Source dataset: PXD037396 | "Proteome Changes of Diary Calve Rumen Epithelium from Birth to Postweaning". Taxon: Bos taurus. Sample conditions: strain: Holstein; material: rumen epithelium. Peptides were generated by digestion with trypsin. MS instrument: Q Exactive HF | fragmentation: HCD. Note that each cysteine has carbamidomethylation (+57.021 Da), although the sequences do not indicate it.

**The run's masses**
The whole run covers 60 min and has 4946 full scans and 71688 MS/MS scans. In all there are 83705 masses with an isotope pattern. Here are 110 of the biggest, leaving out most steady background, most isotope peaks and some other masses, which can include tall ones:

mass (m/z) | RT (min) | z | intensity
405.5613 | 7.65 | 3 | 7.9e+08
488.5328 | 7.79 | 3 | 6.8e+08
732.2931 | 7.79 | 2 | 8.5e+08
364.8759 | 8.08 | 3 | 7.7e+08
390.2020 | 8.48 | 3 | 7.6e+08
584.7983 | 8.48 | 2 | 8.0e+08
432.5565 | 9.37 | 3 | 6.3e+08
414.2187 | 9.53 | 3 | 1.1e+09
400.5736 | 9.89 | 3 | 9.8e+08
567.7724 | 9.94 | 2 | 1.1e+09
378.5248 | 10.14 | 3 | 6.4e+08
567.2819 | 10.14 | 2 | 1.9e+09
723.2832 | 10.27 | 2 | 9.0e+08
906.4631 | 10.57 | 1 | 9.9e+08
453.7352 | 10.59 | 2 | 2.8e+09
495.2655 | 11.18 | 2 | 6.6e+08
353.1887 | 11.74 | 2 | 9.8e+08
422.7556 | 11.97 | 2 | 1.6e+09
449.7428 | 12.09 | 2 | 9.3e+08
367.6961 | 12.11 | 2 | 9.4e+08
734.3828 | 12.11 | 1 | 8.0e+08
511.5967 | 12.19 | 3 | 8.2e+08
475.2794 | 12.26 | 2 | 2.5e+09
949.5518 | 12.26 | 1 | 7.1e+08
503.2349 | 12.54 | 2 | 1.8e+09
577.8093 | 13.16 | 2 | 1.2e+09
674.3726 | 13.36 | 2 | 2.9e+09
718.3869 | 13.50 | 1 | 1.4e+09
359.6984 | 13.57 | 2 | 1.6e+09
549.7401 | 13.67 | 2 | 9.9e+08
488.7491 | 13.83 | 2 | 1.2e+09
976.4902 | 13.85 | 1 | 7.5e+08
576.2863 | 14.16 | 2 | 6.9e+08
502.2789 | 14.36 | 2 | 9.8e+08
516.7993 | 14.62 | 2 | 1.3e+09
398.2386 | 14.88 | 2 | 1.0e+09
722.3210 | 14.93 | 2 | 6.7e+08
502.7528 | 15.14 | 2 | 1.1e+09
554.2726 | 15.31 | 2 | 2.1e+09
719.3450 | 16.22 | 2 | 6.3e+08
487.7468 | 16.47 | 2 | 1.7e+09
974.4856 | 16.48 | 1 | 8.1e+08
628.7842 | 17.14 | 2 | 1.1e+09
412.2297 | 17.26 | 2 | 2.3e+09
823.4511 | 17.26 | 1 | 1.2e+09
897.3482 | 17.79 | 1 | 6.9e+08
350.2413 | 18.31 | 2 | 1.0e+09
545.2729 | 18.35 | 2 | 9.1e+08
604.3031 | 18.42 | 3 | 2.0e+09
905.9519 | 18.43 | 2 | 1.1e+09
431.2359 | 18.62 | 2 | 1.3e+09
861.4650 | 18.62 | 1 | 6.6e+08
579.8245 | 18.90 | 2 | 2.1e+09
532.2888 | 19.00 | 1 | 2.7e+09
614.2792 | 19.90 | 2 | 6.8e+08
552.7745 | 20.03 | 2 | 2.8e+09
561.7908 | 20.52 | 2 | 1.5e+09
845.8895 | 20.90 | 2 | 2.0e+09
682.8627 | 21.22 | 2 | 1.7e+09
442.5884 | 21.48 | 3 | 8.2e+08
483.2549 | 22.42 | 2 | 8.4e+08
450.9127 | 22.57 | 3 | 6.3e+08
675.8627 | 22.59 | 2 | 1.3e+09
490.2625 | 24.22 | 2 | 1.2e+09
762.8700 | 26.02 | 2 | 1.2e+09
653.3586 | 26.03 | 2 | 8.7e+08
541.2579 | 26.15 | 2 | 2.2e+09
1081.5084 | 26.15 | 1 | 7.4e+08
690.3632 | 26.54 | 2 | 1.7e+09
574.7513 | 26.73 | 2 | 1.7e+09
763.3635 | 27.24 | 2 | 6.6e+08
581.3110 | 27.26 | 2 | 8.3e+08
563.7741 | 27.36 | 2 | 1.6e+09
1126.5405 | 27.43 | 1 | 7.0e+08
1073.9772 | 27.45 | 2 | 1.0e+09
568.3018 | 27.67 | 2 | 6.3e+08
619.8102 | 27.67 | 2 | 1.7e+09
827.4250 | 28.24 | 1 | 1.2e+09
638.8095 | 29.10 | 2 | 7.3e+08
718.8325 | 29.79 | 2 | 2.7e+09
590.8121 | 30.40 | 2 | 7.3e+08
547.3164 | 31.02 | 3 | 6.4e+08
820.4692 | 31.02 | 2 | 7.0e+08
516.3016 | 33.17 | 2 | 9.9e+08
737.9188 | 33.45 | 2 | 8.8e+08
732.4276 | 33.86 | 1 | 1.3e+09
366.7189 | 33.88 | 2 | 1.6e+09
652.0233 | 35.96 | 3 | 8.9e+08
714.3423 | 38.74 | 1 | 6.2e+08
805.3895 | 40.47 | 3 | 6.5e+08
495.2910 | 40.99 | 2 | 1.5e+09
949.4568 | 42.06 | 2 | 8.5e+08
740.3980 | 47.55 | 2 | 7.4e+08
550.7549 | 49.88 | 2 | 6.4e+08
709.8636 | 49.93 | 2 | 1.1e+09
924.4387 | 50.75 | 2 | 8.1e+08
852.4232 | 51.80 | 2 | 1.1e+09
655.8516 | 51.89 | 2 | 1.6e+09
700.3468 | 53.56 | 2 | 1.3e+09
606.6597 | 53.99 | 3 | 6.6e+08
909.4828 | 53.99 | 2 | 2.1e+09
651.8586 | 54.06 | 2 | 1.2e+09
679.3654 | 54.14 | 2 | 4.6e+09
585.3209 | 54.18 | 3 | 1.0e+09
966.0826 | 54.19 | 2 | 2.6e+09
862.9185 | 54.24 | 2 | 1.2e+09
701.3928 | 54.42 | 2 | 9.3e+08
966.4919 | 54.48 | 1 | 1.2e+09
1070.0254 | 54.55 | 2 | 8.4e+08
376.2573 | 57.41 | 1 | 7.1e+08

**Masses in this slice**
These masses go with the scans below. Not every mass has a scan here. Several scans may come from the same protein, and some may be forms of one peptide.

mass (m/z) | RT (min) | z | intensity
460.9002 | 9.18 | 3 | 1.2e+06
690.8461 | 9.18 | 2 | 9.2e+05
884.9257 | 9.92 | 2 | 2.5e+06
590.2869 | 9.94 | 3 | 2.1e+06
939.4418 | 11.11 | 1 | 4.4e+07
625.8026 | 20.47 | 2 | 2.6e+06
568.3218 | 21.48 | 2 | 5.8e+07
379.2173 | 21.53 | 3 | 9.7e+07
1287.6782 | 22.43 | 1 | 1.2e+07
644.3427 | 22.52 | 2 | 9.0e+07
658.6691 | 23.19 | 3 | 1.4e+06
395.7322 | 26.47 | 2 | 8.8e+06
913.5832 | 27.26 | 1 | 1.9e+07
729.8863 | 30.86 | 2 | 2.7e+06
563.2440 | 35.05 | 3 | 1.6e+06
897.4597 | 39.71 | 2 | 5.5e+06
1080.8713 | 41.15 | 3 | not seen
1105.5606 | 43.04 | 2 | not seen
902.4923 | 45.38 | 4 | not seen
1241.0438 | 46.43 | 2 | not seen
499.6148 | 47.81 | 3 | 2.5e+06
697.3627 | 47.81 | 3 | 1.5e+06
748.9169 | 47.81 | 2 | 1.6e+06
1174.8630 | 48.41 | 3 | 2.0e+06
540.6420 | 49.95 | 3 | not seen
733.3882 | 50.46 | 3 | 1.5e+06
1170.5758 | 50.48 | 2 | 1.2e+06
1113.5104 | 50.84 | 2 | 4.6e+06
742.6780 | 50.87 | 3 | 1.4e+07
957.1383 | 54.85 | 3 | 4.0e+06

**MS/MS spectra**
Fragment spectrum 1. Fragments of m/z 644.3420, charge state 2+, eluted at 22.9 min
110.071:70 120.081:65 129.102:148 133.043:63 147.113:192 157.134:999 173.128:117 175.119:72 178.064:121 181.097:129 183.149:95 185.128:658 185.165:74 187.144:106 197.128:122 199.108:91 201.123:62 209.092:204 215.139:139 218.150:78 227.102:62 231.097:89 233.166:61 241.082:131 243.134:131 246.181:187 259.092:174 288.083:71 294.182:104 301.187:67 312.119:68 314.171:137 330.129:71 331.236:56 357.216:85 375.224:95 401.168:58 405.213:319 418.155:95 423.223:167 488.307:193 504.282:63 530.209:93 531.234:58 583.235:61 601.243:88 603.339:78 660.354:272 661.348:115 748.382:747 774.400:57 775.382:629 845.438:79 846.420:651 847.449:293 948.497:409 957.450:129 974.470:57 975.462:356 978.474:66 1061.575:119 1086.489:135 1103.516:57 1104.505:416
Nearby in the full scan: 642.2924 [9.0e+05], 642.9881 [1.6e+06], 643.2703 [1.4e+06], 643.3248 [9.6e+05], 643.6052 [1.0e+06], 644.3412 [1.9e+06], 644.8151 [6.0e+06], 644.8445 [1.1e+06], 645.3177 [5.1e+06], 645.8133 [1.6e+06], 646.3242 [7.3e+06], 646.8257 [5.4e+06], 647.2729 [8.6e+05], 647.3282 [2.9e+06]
Peak identities:
- 147.113: y1 +K
- 218.150: y2 +A
- 331.236: y3 +I
- 661.348: y6 +SDQ
- 748.382: y7 +S
- 847.449: y8 +V
- 948.497: y9 +T
- 1061.575: y10 +I
- 227.102: b2 +EP
- 957.450: b9
- 129.102: y1-H2O
- 201.123: y2-NH3
- 209.092: b2-H2O
- 423.223: b4-H2O
- 199.108: a2
- 418.155: SSDQ internal
Top hit: EPITVSSDQIAK - 99%

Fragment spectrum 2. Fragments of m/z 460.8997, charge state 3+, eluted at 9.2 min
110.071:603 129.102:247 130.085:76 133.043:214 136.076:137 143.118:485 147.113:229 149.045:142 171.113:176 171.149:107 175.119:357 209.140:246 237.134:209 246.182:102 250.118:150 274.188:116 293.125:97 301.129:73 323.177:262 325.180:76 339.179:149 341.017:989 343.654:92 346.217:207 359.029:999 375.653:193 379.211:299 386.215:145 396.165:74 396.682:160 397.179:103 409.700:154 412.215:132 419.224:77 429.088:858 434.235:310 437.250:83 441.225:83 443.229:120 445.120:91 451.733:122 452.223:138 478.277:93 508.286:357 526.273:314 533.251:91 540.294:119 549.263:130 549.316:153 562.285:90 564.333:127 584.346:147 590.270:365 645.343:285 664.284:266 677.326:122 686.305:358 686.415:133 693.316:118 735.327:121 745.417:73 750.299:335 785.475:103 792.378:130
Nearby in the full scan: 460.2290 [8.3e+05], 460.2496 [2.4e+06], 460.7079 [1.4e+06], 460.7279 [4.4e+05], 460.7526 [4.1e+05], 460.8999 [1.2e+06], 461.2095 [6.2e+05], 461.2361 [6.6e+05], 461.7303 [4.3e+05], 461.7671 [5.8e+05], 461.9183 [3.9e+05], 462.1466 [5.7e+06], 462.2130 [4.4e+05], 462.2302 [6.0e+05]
Peak identities:
- 175.119: y1 +R
- 434.235: y4 +GTT
- 549.263: y5 +D
- 664.284: y6 +D
- 735.327: y7 +A
- 379.211: b3 +LQH
- 478.277: b4 +V
- 549.316: b5 +A
- 110.071: imm(H)
Top hit: LQHVAPADDGTTR - 99%

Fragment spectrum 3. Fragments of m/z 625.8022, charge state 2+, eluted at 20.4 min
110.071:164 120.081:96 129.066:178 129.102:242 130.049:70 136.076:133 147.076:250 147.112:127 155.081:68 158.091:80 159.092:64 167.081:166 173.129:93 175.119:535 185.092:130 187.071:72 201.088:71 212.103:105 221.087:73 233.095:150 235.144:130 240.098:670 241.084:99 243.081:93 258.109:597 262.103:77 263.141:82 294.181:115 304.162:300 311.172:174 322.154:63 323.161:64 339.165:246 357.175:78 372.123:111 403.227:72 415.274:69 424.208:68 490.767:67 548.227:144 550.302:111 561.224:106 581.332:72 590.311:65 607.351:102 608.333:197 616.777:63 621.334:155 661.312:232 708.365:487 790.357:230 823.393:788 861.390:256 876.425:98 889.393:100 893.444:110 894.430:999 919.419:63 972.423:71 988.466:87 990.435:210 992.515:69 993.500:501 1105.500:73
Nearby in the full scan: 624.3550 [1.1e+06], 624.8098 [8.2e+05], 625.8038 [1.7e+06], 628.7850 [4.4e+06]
Peak identities:
- 147.112: y1 +K
- 621.334: y5
- 311.172: y5^2
- 894.430: y8 +GTD
- 993.500: y9 +V
- 258.109: b2 +EQ
- 357.175: b3 +V
- 129.102: y1-H2O
- 876.425: y8-H2O
- 240.098: b2-H2O
- 241.084: b2-NH3
- 339.165: b3-H2O
- 120.081: imm(F)
Top hit: EQVGTDRFGNK - 40%
Likely also present: EMEAELEDER (2+, m/z 625.76): y1 175.119, y2 304.162, y4 548.227, y5 661.312, y6 790.357, y7 861.390, y8 990.435

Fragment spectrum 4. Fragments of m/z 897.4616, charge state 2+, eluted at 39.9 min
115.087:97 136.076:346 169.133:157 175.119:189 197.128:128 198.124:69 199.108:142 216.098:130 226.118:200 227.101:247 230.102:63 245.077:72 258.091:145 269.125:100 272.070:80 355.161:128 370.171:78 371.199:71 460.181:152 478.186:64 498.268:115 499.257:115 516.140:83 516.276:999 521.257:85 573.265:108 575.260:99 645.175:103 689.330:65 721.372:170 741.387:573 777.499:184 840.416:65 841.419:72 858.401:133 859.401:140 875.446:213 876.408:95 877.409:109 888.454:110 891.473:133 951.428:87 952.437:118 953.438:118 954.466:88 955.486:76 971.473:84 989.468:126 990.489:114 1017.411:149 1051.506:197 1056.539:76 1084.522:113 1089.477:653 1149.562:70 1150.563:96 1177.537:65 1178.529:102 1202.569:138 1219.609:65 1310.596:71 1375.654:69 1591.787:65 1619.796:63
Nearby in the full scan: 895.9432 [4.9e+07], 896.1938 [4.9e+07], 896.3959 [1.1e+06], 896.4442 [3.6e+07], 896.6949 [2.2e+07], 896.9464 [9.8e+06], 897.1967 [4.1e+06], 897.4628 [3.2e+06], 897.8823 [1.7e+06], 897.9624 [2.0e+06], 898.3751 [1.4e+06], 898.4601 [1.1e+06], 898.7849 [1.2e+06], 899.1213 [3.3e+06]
Peak identities:
- 175.119: y1 +R
- 689.330: b6
- 1619.796: b15
- 840.416: y15-NH3^2
- 721.372: b14-H2O^2
- 888.454: prec-H2O^2
Top hit: PSFM(+15.99)IPKGRSATIGCR - 15%; TLYSSAENEPPVPLVR plus a sodium ion in place of a proton (+21.982 Da), site not determined - 10%
More than one sequence is compatible with the scan.

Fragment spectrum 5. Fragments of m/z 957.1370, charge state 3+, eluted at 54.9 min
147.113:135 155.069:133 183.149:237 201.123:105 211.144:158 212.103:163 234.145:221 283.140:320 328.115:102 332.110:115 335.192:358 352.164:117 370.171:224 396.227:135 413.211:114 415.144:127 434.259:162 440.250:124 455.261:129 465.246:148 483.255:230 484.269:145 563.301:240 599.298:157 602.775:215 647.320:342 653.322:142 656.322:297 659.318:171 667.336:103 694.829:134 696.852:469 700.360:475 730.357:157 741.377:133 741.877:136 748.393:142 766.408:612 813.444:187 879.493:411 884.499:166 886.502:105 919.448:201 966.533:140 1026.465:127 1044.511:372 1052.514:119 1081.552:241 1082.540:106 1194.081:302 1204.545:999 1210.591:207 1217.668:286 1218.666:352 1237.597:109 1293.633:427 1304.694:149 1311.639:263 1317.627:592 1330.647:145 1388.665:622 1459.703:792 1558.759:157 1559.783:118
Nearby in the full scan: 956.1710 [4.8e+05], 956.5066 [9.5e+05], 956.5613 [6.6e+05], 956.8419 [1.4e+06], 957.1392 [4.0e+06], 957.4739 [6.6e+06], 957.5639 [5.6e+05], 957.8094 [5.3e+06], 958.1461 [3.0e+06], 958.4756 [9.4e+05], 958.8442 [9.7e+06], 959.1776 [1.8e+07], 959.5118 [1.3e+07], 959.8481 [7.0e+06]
Peak identities:
- 147.113: y1 +K
- 234.145: y2 +S
- 335.192: y3 +T
- 434.259: y4 +V
- 563.301: y5 +E
- 700.360: y6 +H
- 813.444: y7 +L
- 1044.511: y9 +CA
- 1204.545: y10 +C
- 602.775: y10^2
- 1317.627: y11 +I
- 659.318: y11^2
- 1388.665: y12 +A
- 694.829: y12^2
- 1459.703: y13 +A
- 730.357: y13^2
- 1558.759: y14 +V
- 1052.514: y19^2
- 1194.081: y22^2 +PSV
- 1237.597: y23^2 +S
- 211.144: b2 +PL
- 396.227: b5 +GGA
- 483.255: b6 +S
- 667.336: b8 +PS
- 766.408: b9 +V
- 879.493: b10 +L
- 966.533: b11 +S
- 1081.552: b12 +D
- 1210.591: b13 +E
- 1311.639: b14 +T
- 465.246: b6-H2O
- 748.393: b9-H2O
- 1293.633: b14-H2O
- 183.149: a2
- 455.261: a6
- 201.123: LS internal
- 332.110: SDE internal
Top hit: PLGGASPSVLSDETVAAICCALHEVTSK - 45%; LPGGASPSVLSDETVAAICCALHEVTSK - 30%
The order of two neighbouring residues is in doubt.

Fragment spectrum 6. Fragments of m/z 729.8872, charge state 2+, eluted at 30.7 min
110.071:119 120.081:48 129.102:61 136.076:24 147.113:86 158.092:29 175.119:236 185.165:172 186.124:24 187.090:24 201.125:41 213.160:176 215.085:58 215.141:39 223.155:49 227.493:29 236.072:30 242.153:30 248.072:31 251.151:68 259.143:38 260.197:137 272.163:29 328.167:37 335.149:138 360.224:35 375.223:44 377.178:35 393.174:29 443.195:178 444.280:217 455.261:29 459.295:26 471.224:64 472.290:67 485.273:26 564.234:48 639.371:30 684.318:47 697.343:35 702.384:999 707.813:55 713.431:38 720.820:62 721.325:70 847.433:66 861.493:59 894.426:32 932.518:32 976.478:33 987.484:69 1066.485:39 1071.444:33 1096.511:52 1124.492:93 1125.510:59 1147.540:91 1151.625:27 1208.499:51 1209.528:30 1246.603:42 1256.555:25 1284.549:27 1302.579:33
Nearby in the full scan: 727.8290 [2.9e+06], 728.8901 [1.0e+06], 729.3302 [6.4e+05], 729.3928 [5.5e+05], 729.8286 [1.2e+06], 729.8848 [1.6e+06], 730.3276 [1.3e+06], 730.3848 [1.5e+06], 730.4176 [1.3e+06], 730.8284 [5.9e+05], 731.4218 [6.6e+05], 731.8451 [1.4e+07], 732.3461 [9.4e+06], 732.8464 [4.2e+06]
Peak identities:
- 147.113: y1 +K
- 260.197: y2 +L
- 444.280: y4 +PS
- 847.433: y8
- 976.478: y9 +E
- 1147.540: y11 +GN
- 1246.603: y12 +V
- 213.160: b2 +VL
- 129.102: y1-H2O
- 185.165: a2
Top hit: VLVGNEGCSVPSLK - 99%

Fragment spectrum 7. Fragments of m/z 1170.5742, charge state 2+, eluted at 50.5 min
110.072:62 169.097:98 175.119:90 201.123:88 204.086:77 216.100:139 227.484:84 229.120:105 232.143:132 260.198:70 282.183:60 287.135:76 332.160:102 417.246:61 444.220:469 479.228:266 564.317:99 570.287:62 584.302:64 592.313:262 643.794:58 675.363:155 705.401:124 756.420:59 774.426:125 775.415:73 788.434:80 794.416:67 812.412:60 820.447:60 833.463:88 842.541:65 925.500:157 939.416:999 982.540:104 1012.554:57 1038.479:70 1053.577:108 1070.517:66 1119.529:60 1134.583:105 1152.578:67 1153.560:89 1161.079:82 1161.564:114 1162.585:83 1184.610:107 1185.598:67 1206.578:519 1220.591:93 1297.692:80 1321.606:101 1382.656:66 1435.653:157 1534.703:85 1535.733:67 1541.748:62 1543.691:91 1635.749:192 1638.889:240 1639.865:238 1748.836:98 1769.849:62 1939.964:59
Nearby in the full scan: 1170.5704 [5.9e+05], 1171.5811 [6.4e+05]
Peak identities:
- 175.119: y1 +R
- 232.143: y2 +G
- 444.220: y4 +PD
- 939.416: y9
- 1038.479: y10 +V
- 1206.578: y12 +PA
- 1321.606: y13 +D
- 1435.653: y14 +N
- 1534.703: y15 +V
- 1635.749: y16 +T
- 1748.836: y17 +I
- 282.183: b3 +IPA
- 592.313: b5 +YF
- 705.401: b6 +I
- 1134.583: b10
- 788.434: b7-H2O
- 564.317: a5
- 1161.564: prec-H2O^2
- 169.097: PA internal
- 201.123: TV internal
- 332.160: PAY internal
- 479.228: PAYF internal
Top hit: IPAYFITVNDPAVPPGEDPDGR - 99%

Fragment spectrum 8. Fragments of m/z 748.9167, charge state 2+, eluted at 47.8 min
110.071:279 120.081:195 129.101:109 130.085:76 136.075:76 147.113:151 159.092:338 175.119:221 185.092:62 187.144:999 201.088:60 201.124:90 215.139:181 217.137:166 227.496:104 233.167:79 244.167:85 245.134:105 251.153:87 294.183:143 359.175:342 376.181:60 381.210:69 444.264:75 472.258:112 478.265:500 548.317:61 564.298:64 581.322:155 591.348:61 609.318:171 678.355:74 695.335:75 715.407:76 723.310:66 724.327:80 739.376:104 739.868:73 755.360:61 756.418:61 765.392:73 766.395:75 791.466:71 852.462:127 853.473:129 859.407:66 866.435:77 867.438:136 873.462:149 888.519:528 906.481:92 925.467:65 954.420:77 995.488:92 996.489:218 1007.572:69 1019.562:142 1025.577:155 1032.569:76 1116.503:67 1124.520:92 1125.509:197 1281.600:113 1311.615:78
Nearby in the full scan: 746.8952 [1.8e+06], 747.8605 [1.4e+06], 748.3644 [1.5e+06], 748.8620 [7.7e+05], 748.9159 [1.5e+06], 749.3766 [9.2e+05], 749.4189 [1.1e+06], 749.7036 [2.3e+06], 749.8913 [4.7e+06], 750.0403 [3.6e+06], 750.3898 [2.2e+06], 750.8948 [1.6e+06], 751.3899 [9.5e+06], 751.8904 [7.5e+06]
Peak identities:
- 147.113: y1 +K
- 294.183: y2 +F
- 381.210: y3 +S
- 478.265: y4 +P
- 591.348: y5 +L
- 791.466: y7 +SL
- 888.519: y8 +P
- 1025.577: y9 +H
- 245.134: b2 +ML
- 359.175: b3 +N
- 472.258: b4 +I
- 609.318: b5 +H
- 906.481: b8 +PSL
- 1019.562: b9 +L
- 129.101: y1-H2O
- 130.085: y1-NH3
- 1007.572: y9-H2O
- 217.137: a2
- 444.264: a4
- 581.322: a5
- 110.071: imm(H)
- 120.081: imm(F)
Top hit: MLNIHPSLLPSFK - 99%

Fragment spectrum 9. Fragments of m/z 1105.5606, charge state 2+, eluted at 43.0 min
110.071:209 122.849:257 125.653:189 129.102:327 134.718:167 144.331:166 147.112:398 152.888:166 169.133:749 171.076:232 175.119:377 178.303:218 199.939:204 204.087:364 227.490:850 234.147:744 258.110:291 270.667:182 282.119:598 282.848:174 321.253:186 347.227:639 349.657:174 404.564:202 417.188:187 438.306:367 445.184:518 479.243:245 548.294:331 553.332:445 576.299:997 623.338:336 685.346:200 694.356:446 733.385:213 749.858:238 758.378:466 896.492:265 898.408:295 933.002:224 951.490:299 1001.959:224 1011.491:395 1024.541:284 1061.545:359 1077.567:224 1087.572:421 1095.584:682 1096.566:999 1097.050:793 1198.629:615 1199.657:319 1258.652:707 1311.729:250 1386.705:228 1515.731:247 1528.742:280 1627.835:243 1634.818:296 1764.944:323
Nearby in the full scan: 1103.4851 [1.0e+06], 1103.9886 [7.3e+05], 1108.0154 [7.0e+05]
Peak identities:
- 147.112: y1 +K
- 234.147: y2 +S
- 479.243: y5 +STG
- 576.299: y6 +P
- 1198.629: y12
- 1311.729: y13 +L
- 1764.944: y17
- 282.119: b3 +GSH
- 445.184: b4 +Y
- 898.408: b8
- 1011.491: b9 +L
- 129.102: y1-H2O
- 1024.541: y19-NH3^2
- 417.188: a4
- 1096.566: prec-NH3^2
- 623.338: PSPEVI internal
- 110.071: imm(H)
Top hit: GSHYPDLQLPSPEVIPSTGSK isolated at M+1 - 90%

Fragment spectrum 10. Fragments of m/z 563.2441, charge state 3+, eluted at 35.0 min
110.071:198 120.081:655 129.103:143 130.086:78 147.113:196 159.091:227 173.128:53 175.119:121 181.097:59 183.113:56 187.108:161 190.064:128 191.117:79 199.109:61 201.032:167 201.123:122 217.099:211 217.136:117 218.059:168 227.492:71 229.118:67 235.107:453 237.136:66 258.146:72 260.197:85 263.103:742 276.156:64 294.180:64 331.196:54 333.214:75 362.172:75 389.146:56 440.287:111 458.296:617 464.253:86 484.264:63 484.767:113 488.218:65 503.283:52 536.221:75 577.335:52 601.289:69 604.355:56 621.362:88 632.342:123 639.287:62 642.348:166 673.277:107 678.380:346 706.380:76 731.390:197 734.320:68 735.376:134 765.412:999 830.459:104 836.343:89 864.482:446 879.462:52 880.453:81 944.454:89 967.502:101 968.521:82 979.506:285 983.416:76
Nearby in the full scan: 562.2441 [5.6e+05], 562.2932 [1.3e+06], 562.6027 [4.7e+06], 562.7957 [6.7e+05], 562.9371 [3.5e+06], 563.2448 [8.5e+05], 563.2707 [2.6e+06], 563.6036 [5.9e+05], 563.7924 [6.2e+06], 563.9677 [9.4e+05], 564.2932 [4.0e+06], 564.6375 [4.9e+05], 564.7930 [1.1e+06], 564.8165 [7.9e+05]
Peak identities:
- 175.119: y1 +R
- 536.221: y4 +SNC
- 673.277: y5 +H
- 836.343: y6 +Y
- 983.416: y7 +F
- 229.118: b2 +LD
- 201.123: a2
- 110.071: imm(H)
- 120.081: imm(F)
Top hit: LDEEAFFYHSNCR - 90%
Likely also present: FDVSGYPTIK (2+, m/z 563.79): y1 147.113, y2 260.197, b2 263.103, b3 362.172, y4 458.296, y5 621.362, y6 678.380, y7 765.412, y8 864.482, y9 979.506

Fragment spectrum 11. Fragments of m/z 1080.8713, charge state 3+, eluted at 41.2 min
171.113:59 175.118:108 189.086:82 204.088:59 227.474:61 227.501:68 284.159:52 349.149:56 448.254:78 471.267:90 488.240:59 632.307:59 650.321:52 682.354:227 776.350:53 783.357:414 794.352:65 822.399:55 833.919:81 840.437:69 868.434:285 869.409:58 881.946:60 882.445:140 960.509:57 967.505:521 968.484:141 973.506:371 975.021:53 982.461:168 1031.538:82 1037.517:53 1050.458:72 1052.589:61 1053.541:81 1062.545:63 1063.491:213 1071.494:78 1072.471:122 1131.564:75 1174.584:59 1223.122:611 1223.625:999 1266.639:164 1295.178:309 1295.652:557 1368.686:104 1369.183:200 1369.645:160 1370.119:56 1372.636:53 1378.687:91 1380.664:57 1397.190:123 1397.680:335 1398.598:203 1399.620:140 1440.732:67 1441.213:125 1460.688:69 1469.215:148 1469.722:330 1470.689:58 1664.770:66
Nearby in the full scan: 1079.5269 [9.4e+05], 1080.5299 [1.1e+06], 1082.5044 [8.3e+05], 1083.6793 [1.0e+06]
Peak identities:
- 175.118: y1 +R
- 471.267: y4 +PAQ
- 960.509: y9
- 1378.687: y13
- 973.506: y18^2
- 1174.584: y22^2
- 1223.122: y23^2 +P
- 1266.639: y24^2 +S
- 1368.686: y26^2 +FG
- 1397.190: y27^2 +G
- 1469.215: y29^2 +GS
- 189.086: b2 +TS
- 650.321: b7
- 1460.688: y29-NH3^2
- 284.159: b3-H2O
- 632.307: b7-H2O
- 776.350: b9-H2O
- 349.149: GSGF internal
- 1223.625: y23^2+i
- 1369.183: y26^2+i
- 1397.680: y27^2+i
- 1469.722: y29^2+i
Top hit: TSLGSGFGSPSVTDSRPLNPSAYSSTTLPAQR isolated at M+2 - 90%

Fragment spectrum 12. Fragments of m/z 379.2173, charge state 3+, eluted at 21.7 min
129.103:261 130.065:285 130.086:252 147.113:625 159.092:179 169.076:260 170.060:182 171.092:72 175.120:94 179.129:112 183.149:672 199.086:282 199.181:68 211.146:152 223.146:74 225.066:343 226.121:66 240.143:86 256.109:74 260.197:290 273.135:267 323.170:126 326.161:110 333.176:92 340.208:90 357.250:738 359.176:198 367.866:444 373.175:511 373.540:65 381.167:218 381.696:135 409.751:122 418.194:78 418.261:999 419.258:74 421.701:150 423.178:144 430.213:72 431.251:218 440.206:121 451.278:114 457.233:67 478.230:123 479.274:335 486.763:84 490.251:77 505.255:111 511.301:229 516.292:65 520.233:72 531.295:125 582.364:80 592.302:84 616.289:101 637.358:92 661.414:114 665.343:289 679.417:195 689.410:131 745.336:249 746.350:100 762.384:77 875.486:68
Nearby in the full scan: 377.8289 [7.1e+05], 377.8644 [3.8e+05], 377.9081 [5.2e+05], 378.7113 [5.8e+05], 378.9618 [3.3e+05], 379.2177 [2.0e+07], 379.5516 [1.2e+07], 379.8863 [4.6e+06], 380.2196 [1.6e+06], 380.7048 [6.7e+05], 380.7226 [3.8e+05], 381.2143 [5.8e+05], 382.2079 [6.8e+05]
Peak identities:
- 147.113: y1 +K
- 260.197: y2 +I
- 357.250: y3 +P
- 179.129: y3^2
- 582.364: y5 +PQ
- 679.417: y6 +P
- 340.208: y6^2
- 418.261: y7^2 +R
- 511.301: y8^2 +W
- 457.233: b3 +NWR
- 129.103: y1-H2O
- 130.086: y1-NH3
- 409.751: y7-NH3^2
- 440.206: b3-NH3
- 430.213: b7-NH3^2
- 273.135: a2
- 373.540: prec-NH3^3
- 323.170: PPQ internal
- 479.274: RPPQ internal
- 159.092: imm(W)
Top hit: NWRPPQPIK - 99%

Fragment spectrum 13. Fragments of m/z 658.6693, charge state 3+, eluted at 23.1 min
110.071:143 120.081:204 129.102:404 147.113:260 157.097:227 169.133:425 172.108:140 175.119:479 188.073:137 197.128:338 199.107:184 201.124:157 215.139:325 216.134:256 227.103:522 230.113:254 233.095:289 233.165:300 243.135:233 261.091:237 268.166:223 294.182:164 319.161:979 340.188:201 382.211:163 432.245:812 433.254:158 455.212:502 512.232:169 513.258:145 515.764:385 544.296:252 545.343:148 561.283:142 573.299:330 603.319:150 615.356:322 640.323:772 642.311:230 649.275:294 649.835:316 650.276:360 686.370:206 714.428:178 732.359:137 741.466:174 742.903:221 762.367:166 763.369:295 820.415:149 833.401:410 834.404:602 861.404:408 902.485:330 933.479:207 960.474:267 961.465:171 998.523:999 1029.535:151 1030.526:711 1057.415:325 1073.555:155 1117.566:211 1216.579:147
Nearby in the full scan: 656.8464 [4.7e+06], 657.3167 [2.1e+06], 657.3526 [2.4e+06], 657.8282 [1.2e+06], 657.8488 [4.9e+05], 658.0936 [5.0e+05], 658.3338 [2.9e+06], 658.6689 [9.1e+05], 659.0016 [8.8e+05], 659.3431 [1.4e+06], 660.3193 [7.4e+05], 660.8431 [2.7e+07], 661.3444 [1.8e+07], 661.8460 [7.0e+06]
Peak identities:
- 175.119: y1 +R
- 573.299: y5
- 998.523: y10
- 742.903: y15^2
- 261.091: b2 +ME
- 230.113: y4-NH3^2
- 233.095: a2
Top hit: METQLSASKPTGGLPETAR - 90%

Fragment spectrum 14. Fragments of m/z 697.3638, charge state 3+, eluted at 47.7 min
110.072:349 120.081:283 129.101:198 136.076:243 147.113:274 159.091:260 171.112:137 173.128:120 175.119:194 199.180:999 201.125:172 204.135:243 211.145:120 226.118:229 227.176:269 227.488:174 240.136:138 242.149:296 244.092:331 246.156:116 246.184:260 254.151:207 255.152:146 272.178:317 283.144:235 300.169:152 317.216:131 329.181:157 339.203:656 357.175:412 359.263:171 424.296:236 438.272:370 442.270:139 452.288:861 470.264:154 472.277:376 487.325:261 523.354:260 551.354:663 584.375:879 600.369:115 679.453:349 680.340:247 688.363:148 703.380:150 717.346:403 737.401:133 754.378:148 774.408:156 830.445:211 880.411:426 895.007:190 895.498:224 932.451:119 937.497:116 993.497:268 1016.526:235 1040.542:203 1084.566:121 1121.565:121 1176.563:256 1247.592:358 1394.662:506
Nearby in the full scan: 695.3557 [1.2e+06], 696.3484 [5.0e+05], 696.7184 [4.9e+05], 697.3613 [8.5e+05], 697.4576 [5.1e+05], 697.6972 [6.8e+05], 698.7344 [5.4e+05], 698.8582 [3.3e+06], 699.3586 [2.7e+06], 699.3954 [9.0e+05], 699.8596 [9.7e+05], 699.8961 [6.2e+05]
Peak identities:
- 147.113: y1 +K
- 246.184: y2 +V
- 472.277: y4 +PE
- 600.369: y5 +K
- 1016.526: y9
- 1176.563: y10 +C
- 1247.592: y11 +A
- 1394.662: y12 +F
- 754.378: y13^2 +I
- 932.451: y17^2
- 227.176: b2 +IL
- 470.264: b5 +GAD
- 129.101: y1-H2O
- 199.180: a2
- 242.149: LGA internal
- 244.092: GAD internal
- 357.175: LGAD internal
- 120.081: imm(F)
Top hit: ILGADLIFACGETEKPEVK - 99%

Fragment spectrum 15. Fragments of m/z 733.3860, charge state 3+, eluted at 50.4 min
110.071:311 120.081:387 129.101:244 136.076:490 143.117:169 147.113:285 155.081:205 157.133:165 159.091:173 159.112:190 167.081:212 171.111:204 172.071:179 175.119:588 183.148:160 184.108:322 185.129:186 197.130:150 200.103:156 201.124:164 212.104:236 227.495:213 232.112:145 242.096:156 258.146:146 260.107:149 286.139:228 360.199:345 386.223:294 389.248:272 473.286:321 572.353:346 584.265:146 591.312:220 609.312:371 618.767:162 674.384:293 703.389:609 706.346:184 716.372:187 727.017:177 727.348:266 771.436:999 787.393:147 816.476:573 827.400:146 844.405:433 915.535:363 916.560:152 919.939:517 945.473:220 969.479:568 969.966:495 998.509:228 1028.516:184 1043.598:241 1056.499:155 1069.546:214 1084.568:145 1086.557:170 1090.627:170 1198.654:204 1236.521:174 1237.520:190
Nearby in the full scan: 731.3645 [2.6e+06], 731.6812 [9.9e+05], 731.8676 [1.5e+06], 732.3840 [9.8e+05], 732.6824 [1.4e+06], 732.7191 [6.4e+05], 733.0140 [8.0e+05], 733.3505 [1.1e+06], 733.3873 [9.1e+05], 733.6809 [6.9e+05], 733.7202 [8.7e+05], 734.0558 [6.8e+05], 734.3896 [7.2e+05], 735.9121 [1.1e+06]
Peak identities:
- 175.119: y1 +R
- 360.199: y4 +GAG
- 473.286: y5 +L
- 572.353: y6 +V
- 703.389: y7 +M
- 816.476: y8 +L
- 915.535: y9 +V
- 1043.598: y10 +Q
- 197.130: b2 +VP
- 584.265: b5 +EEE
Top hit: VPEEEKDTNIQVLMVLGAGR - 99%

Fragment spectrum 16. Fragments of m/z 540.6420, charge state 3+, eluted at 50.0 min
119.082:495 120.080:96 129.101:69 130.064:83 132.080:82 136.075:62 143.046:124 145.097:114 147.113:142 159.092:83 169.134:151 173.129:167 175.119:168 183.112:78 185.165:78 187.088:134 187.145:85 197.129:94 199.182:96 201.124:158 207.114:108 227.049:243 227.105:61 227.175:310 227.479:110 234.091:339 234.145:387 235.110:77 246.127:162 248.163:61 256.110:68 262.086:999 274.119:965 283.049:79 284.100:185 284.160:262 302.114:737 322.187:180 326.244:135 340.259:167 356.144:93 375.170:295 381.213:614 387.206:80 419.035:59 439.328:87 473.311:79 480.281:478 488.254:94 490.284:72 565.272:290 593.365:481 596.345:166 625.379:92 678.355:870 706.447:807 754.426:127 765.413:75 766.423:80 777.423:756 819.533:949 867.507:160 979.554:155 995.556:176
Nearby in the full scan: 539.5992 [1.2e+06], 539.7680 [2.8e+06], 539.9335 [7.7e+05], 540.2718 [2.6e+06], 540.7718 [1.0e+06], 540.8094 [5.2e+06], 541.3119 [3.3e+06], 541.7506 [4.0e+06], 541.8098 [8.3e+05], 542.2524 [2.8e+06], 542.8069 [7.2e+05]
Peak identities:
- 175.119: y1 +R
- 625.379: y5
- 754.426: y6 +E
- 867.507: y7 +L
- 596.345: y10^2 +PVQ
- 201.124: b2 +VT
- 995.556: b9
- 183.112: b2-H2O
- 173.129: a2
Top hit: VTLDPVQLESHLLR - 90%

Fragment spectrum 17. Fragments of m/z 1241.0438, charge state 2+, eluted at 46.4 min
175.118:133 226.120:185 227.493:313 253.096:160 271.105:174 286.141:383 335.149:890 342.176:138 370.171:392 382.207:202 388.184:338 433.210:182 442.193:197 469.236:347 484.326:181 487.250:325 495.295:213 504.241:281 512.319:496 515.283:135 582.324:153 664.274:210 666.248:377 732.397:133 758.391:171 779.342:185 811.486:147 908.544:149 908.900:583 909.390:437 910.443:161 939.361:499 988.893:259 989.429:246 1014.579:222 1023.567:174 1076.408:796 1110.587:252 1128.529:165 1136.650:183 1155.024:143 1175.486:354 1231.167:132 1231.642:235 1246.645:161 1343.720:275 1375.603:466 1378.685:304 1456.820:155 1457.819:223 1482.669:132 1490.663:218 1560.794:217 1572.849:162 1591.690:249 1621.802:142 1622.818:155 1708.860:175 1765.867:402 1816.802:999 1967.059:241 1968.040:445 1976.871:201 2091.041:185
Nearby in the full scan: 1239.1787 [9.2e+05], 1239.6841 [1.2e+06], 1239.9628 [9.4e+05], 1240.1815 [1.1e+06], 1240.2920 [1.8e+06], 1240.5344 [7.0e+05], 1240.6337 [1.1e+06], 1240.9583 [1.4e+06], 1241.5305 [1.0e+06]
Peak identities:
- 175.118: y1 +R
- 335.149: y2 +C
- 666.248: y5 +SED
- 779.342: y6 +I
- 939.361: y7 +C
- 1076.408: y8 +H
- 1175.486: y9 +V
- 1375.603: y11 +SL
- 1490.663: y12 +D
- 1591.690: y13 +T
- 1816.802: y15 +PQ
- 908.900: y15^2
- 286.141: b3 +GDL
- 433.210: b4 +F
- 504.241: b5 +A
- 664.274: b6 +C
- 442.193: PQTD internal
Top hit: GDLFACPQTDSLVHCISEDCR isolated at M+1 - 99%

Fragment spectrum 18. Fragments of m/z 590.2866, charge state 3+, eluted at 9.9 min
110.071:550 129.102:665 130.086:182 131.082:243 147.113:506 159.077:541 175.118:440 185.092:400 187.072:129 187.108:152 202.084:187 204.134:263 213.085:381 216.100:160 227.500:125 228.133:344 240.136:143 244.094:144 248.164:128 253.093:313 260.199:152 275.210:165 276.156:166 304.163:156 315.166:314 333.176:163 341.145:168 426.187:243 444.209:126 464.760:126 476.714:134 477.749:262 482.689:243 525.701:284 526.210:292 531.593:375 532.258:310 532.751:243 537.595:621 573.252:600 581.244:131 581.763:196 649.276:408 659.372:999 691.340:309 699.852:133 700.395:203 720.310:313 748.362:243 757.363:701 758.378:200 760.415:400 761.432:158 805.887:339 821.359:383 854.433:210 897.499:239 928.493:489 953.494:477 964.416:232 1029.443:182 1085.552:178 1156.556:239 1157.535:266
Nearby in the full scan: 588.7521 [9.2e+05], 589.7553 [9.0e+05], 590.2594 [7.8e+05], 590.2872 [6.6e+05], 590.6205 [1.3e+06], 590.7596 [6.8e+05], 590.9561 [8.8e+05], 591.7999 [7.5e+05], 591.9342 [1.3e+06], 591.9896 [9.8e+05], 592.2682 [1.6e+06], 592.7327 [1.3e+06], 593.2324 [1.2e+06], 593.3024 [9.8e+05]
Peak identities:
- 147.113: y1 +K
- 260.199: y2 +L
- 659.372: y6
- 760.415: y7 +T
- 1085.552: y10 +STH
- 699.852: y13^2 +QNA
- 757.363: y14^2 +D
- 805.887: y15^2 +P
- 537.595: y15^3
- 159.077: b2 +AS
- 129.102: y1-H2O
- 130.086: y1-NH3
- 691.340: y13-NH3^2
- 748.362: y14-H2O^2
- 131.082: a2
- 228.133: a3
- 341.145: PDQ internal
- 110.071: imm(H)
Top hit: ASPDQNASTHTPQSSLK - 99%

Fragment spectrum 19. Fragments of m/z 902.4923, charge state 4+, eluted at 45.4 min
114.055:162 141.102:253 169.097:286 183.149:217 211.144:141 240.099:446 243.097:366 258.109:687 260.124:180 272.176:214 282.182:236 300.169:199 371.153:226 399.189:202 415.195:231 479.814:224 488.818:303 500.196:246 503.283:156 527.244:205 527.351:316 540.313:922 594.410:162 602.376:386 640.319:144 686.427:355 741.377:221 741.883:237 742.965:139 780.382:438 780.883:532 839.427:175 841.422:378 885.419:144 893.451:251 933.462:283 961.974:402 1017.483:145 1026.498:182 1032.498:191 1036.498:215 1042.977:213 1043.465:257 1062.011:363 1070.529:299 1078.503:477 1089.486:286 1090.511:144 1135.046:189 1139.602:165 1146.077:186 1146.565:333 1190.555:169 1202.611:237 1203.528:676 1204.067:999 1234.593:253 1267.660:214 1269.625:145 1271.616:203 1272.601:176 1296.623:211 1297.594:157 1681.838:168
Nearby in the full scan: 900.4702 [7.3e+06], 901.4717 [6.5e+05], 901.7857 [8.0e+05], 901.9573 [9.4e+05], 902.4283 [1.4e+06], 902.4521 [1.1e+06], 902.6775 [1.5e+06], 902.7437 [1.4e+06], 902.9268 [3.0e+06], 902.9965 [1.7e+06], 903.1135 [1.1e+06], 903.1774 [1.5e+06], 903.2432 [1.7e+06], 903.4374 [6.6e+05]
Peak identities:
- 503.283: y4
- 1139.602: y10
- 1267.660: y12 +GA
- 1681.838: y16
- 841.422: y16^2
- 933.462: y18^2 +PS
- 961.974: y19^2 +G
- 1026.498: y20^2 +E
- 1062.011: y21^2 +A
- 1202.611: y24^2 +PAI
- 594.410: b5
- 488.818: b9^2
- 602.376: b11^2 +IN
- 686.427: b13^2 +PA
- 742.965: b14^2 +I
- 1017.483: y20-H2O^2
- 479.814: b9-H2O^2
- 240.099: AEG-H2O internal
- 258.109: AEG internal
- 282.182: LPA internal
- 371.153: EGPS internal
Top hit: RKPVLPALTINPAIAEGPSPTSEGASEAHLVDLQK - 90%

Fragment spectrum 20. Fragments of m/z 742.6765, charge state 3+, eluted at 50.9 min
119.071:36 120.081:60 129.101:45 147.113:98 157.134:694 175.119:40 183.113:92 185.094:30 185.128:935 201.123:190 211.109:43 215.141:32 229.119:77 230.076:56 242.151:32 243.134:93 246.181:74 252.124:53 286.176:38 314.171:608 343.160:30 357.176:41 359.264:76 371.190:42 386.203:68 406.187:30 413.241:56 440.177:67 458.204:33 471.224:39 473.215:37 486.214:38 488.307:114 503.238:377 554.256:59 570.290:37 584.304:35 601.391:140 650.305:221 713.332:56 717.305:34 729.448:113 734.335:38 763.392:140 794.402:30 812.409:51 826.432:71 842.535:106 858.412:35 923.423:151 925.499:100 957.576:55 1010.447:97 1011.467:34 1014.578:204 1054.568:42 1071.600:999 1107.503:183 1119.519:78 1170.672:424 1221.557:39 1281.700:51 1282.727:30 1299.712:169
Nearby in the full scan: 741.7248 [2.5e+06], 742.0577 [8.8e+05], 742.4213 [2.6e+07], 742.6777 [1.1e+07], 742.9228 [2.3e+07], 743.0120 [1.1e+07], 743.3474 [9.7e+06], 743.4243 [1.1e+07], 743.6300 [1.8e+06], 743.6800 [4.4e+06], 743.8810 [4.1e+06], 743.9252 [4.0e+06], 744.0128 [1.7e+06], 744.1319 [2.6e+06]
Peak identities:
- 175.119: y1 +R
- 406.187: y3 +AC
- 503.238: y4 +P
- 252.124: y4^2
- 650.305: y5 +F
- 763.392: y6 +L
- 923.423: y7 +C
- 1010.447: y8 +S
- 1107.503: y9 +P
- 554.256: y9^2
- 1221.557: y10 +N
- 386.203: b4
- 858.412: b8
- 1119.519: b10 +FN
- 486.214: y4-NH3
- 185.094: b4-NH3^2
- 458.204: PSCL internal
- 473.215: PFNN internal
- 120.081: imm(F)
Top hit: GKEAPFNNFNPSCLFPACR - 99%
Likely also present: ALEVGGDLQLELVK (2+, m/z 742.42): y1 147.113, b2 185.128, y2 246.181, b3 314.171, y3 359.264, b4 413.241, y4 488.307, y5 601.391, y6 729.448, y7 842.535, y9 1014.578, y10 1071.600, y11 1170.672, y12 1299.712

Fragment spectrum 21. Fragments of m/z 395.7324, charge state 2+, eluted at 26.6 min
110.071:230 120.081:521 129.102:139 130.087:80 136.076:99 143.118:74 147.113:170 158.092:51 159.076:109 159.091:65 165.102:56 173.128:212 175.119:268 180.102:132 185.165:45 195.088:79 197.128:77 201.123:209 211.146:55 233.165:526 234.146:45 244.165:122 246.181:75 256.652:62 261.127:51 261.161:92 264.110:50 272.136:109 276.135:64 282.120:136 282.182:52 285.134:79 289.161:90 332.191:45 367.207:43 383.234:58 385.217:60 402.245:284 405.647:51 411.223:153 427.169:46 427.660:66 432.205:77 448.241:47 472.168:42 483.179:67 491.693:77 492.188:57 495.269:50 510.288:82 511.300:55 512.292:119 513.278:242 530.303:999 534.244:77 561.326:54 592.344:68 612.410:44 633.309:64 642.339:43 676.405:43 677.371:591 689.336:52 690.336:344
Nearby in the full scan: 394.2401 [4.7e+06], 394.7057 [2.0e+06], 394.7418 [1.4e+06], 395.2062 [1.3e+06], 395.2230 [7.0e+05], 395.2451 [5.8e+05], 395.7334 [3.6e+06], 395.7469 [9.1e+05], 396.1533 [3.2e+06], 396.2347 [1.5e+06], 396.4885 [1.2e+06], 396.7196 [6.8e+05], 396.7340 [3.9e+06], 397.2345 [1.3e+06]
Peak identities: none made
Top hit: not identified

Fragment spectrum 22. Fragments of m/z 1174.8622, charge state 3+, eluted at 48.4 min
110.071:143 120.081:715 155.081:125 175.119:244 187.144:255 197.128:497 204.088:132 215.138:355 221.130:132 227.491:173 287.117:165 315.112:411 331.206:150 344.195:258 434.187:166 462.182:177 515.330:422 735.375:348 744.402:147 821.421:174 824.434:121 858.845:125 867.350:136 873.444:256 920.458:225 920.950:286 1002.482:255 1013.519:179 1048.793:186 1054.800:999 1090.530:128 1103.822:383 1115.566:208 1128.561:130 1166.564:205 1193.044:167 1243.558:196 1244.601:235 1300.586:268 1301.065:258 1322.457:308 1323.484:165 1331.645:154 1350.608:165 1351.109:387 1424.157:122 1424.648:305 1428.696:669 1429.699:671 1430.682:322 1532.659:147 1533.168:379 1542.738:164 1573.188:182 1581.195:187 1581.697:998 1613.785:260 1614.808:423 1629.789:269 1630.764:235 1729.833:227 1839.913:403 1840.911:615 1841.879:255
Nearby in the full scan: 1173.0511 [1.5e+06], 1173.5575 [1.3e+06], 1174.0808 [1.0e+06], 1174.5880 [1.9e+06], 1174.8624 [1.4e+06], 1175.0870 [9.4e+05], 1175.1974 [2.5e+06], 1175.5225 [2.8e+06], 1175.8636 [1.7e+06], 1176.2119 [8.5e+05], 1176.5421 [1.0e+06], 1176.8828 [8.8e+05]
Peak identities:
- 175.119: y1 +R
- 331.206: y3 +GV
- 515.330: y5 +AI
- 744.402: y7 +ND
- 873.444: y8 +E
- 1002.482: y9 +E
- 1115.566: y10 +L
- 1244.601: y11 +E
- 1331.645: y12 +S
- 1428.696: y13 +P
- 1542.738: y14 +N
- 1629.789: y15 +S
- 1839.913: y17 +PL
- 920.458: y17^2
- 1350.608: y24^2
- 1424.157: y25^2 +F
- 1532.659: y27^2 +GC
- 1581.195: y28^2 +P
- 215.138: b2 +IT
- 197.128: b2-H2O
- 344.195: b3-H2O
- 187.144: a2
- 315.112: PGC internal
- 462.182: FPGC internal
- 110.071: imm(H)
- 120.081: imm(F)
- 1351.109: y24^2+i
- 1424.648: y25^2+i
- 1429.699: y13+i
- 1533.168: y27^2+i
- 1840.911: y17+i
Top hit: ITFPGCFTNTCCSHPLSNPSELEENDAIGVR - 99%

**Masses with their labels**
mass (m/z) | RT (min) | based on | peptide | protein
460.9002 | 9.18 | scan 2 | LQHVAPADDGTTR | PKP4
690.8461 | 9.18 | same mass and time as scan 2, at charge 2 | LQHVAPADDGTTR | PKP4
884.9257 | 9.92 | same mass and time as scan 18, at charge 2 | ASPDQNASTHTPQSSLK | CLINT1
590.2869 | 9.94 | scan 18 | ASPDQNASTHTPQSSLK | CLINT1
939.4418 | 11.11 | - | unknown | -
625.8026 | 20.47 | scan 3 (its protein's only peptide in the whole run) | EQVGTDRFGNK (only a guess) | NDUFAF2, if the peptide is right (rests on one peptide)
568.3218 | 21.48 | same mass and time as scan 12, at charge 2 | NWRPPQPIK | CA3
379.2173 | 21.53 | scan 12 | NWRPPQPIK | CA3
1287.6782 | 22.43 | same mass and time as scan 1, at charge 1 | EPITVSSDQIAK | CA3
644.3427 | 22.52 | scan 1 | EPITVSSDQIAK | CA3
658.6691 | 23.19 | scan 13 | METQLSASKPTGGLPETAR | MACF1
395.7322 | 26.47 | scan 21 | unknown | -
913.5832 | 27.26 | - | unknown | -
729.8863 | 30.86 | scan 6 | VLVGNEGCSVPSLK | VWF
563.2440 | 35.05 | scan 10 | LDEEAFFYHSNCR | THYN1
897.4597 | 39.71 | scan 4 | PSFM(+15.99)IPKGRSATIGCR (only a guess) | -
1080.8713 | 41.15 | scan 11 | TSLGSGFGSPSVTDSRPLNPSAYSSTTLPAQR isolated at M+2 | PKP4
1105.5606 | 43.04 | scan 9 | GSHYPDLQLPSPEVIPSTGSK isolated at M+1 | MACF1
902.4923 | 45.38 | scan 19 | RKPVLPALTINPAIAEGPSPTSEGASEAHLVDLQK | MAP2K2
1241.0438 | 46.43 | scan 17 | GDLFACPQTDSLVHCISEDCR isolated at M+1 | OARD1
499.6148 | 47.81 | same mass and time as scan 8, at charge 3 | MLNIHPSLLPSFK | GART
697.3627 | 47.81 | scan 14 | ILGADLIFACGETEKPEVK | MACF1
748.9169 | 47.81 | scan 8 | MLNIHPSLLPSFK | GART
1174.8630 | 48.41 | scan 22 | ITFPGCFTNTCCSHPLSNPSELEENDAIGVR | IDI1
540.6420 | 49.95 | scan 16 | VTLDPVQLESHLLR | MACF1
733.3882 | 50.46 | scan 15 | VPEEEKDTNIQVLMVLGAGR | PRMT5
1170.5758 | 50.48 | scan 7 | IPAYFITVNDPAVPPGEDPDGR | VARS1
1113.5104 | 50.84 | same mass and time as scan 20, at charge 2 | GKEAPFNNFNPSCLFPACR | CA3
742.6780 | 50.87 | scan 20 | GKEAPFNNFNPSCLFPACR | CA3
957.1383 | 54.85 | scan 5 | PLGGASPSVLSDETVAAICCALHEVTSK (only a guess) | -

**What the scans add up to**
- Scans 1, 12 and 20: 3 peptides of Carbonic anhydrase 3 (CA3, Q3SZX4). These scans cover residues 170-188, 213-224 and 243-251 of its 260 residues.
- Scans 2 and 11: 2 peptides of Plakophilin 4 (PKP4, F1MJ11). These scans cover residues 184-215 and 443-455 of its 1138 residues.
- Scans 9, 13, 14 and 16: 4 peptides of Microtubule actin crosslinking factor 1 (MACF1, A0AAA9T0L5). These scans cover residues 4933-4946, 6169-6187, 6454-6472 and 7417-7437 of its 7557 residues.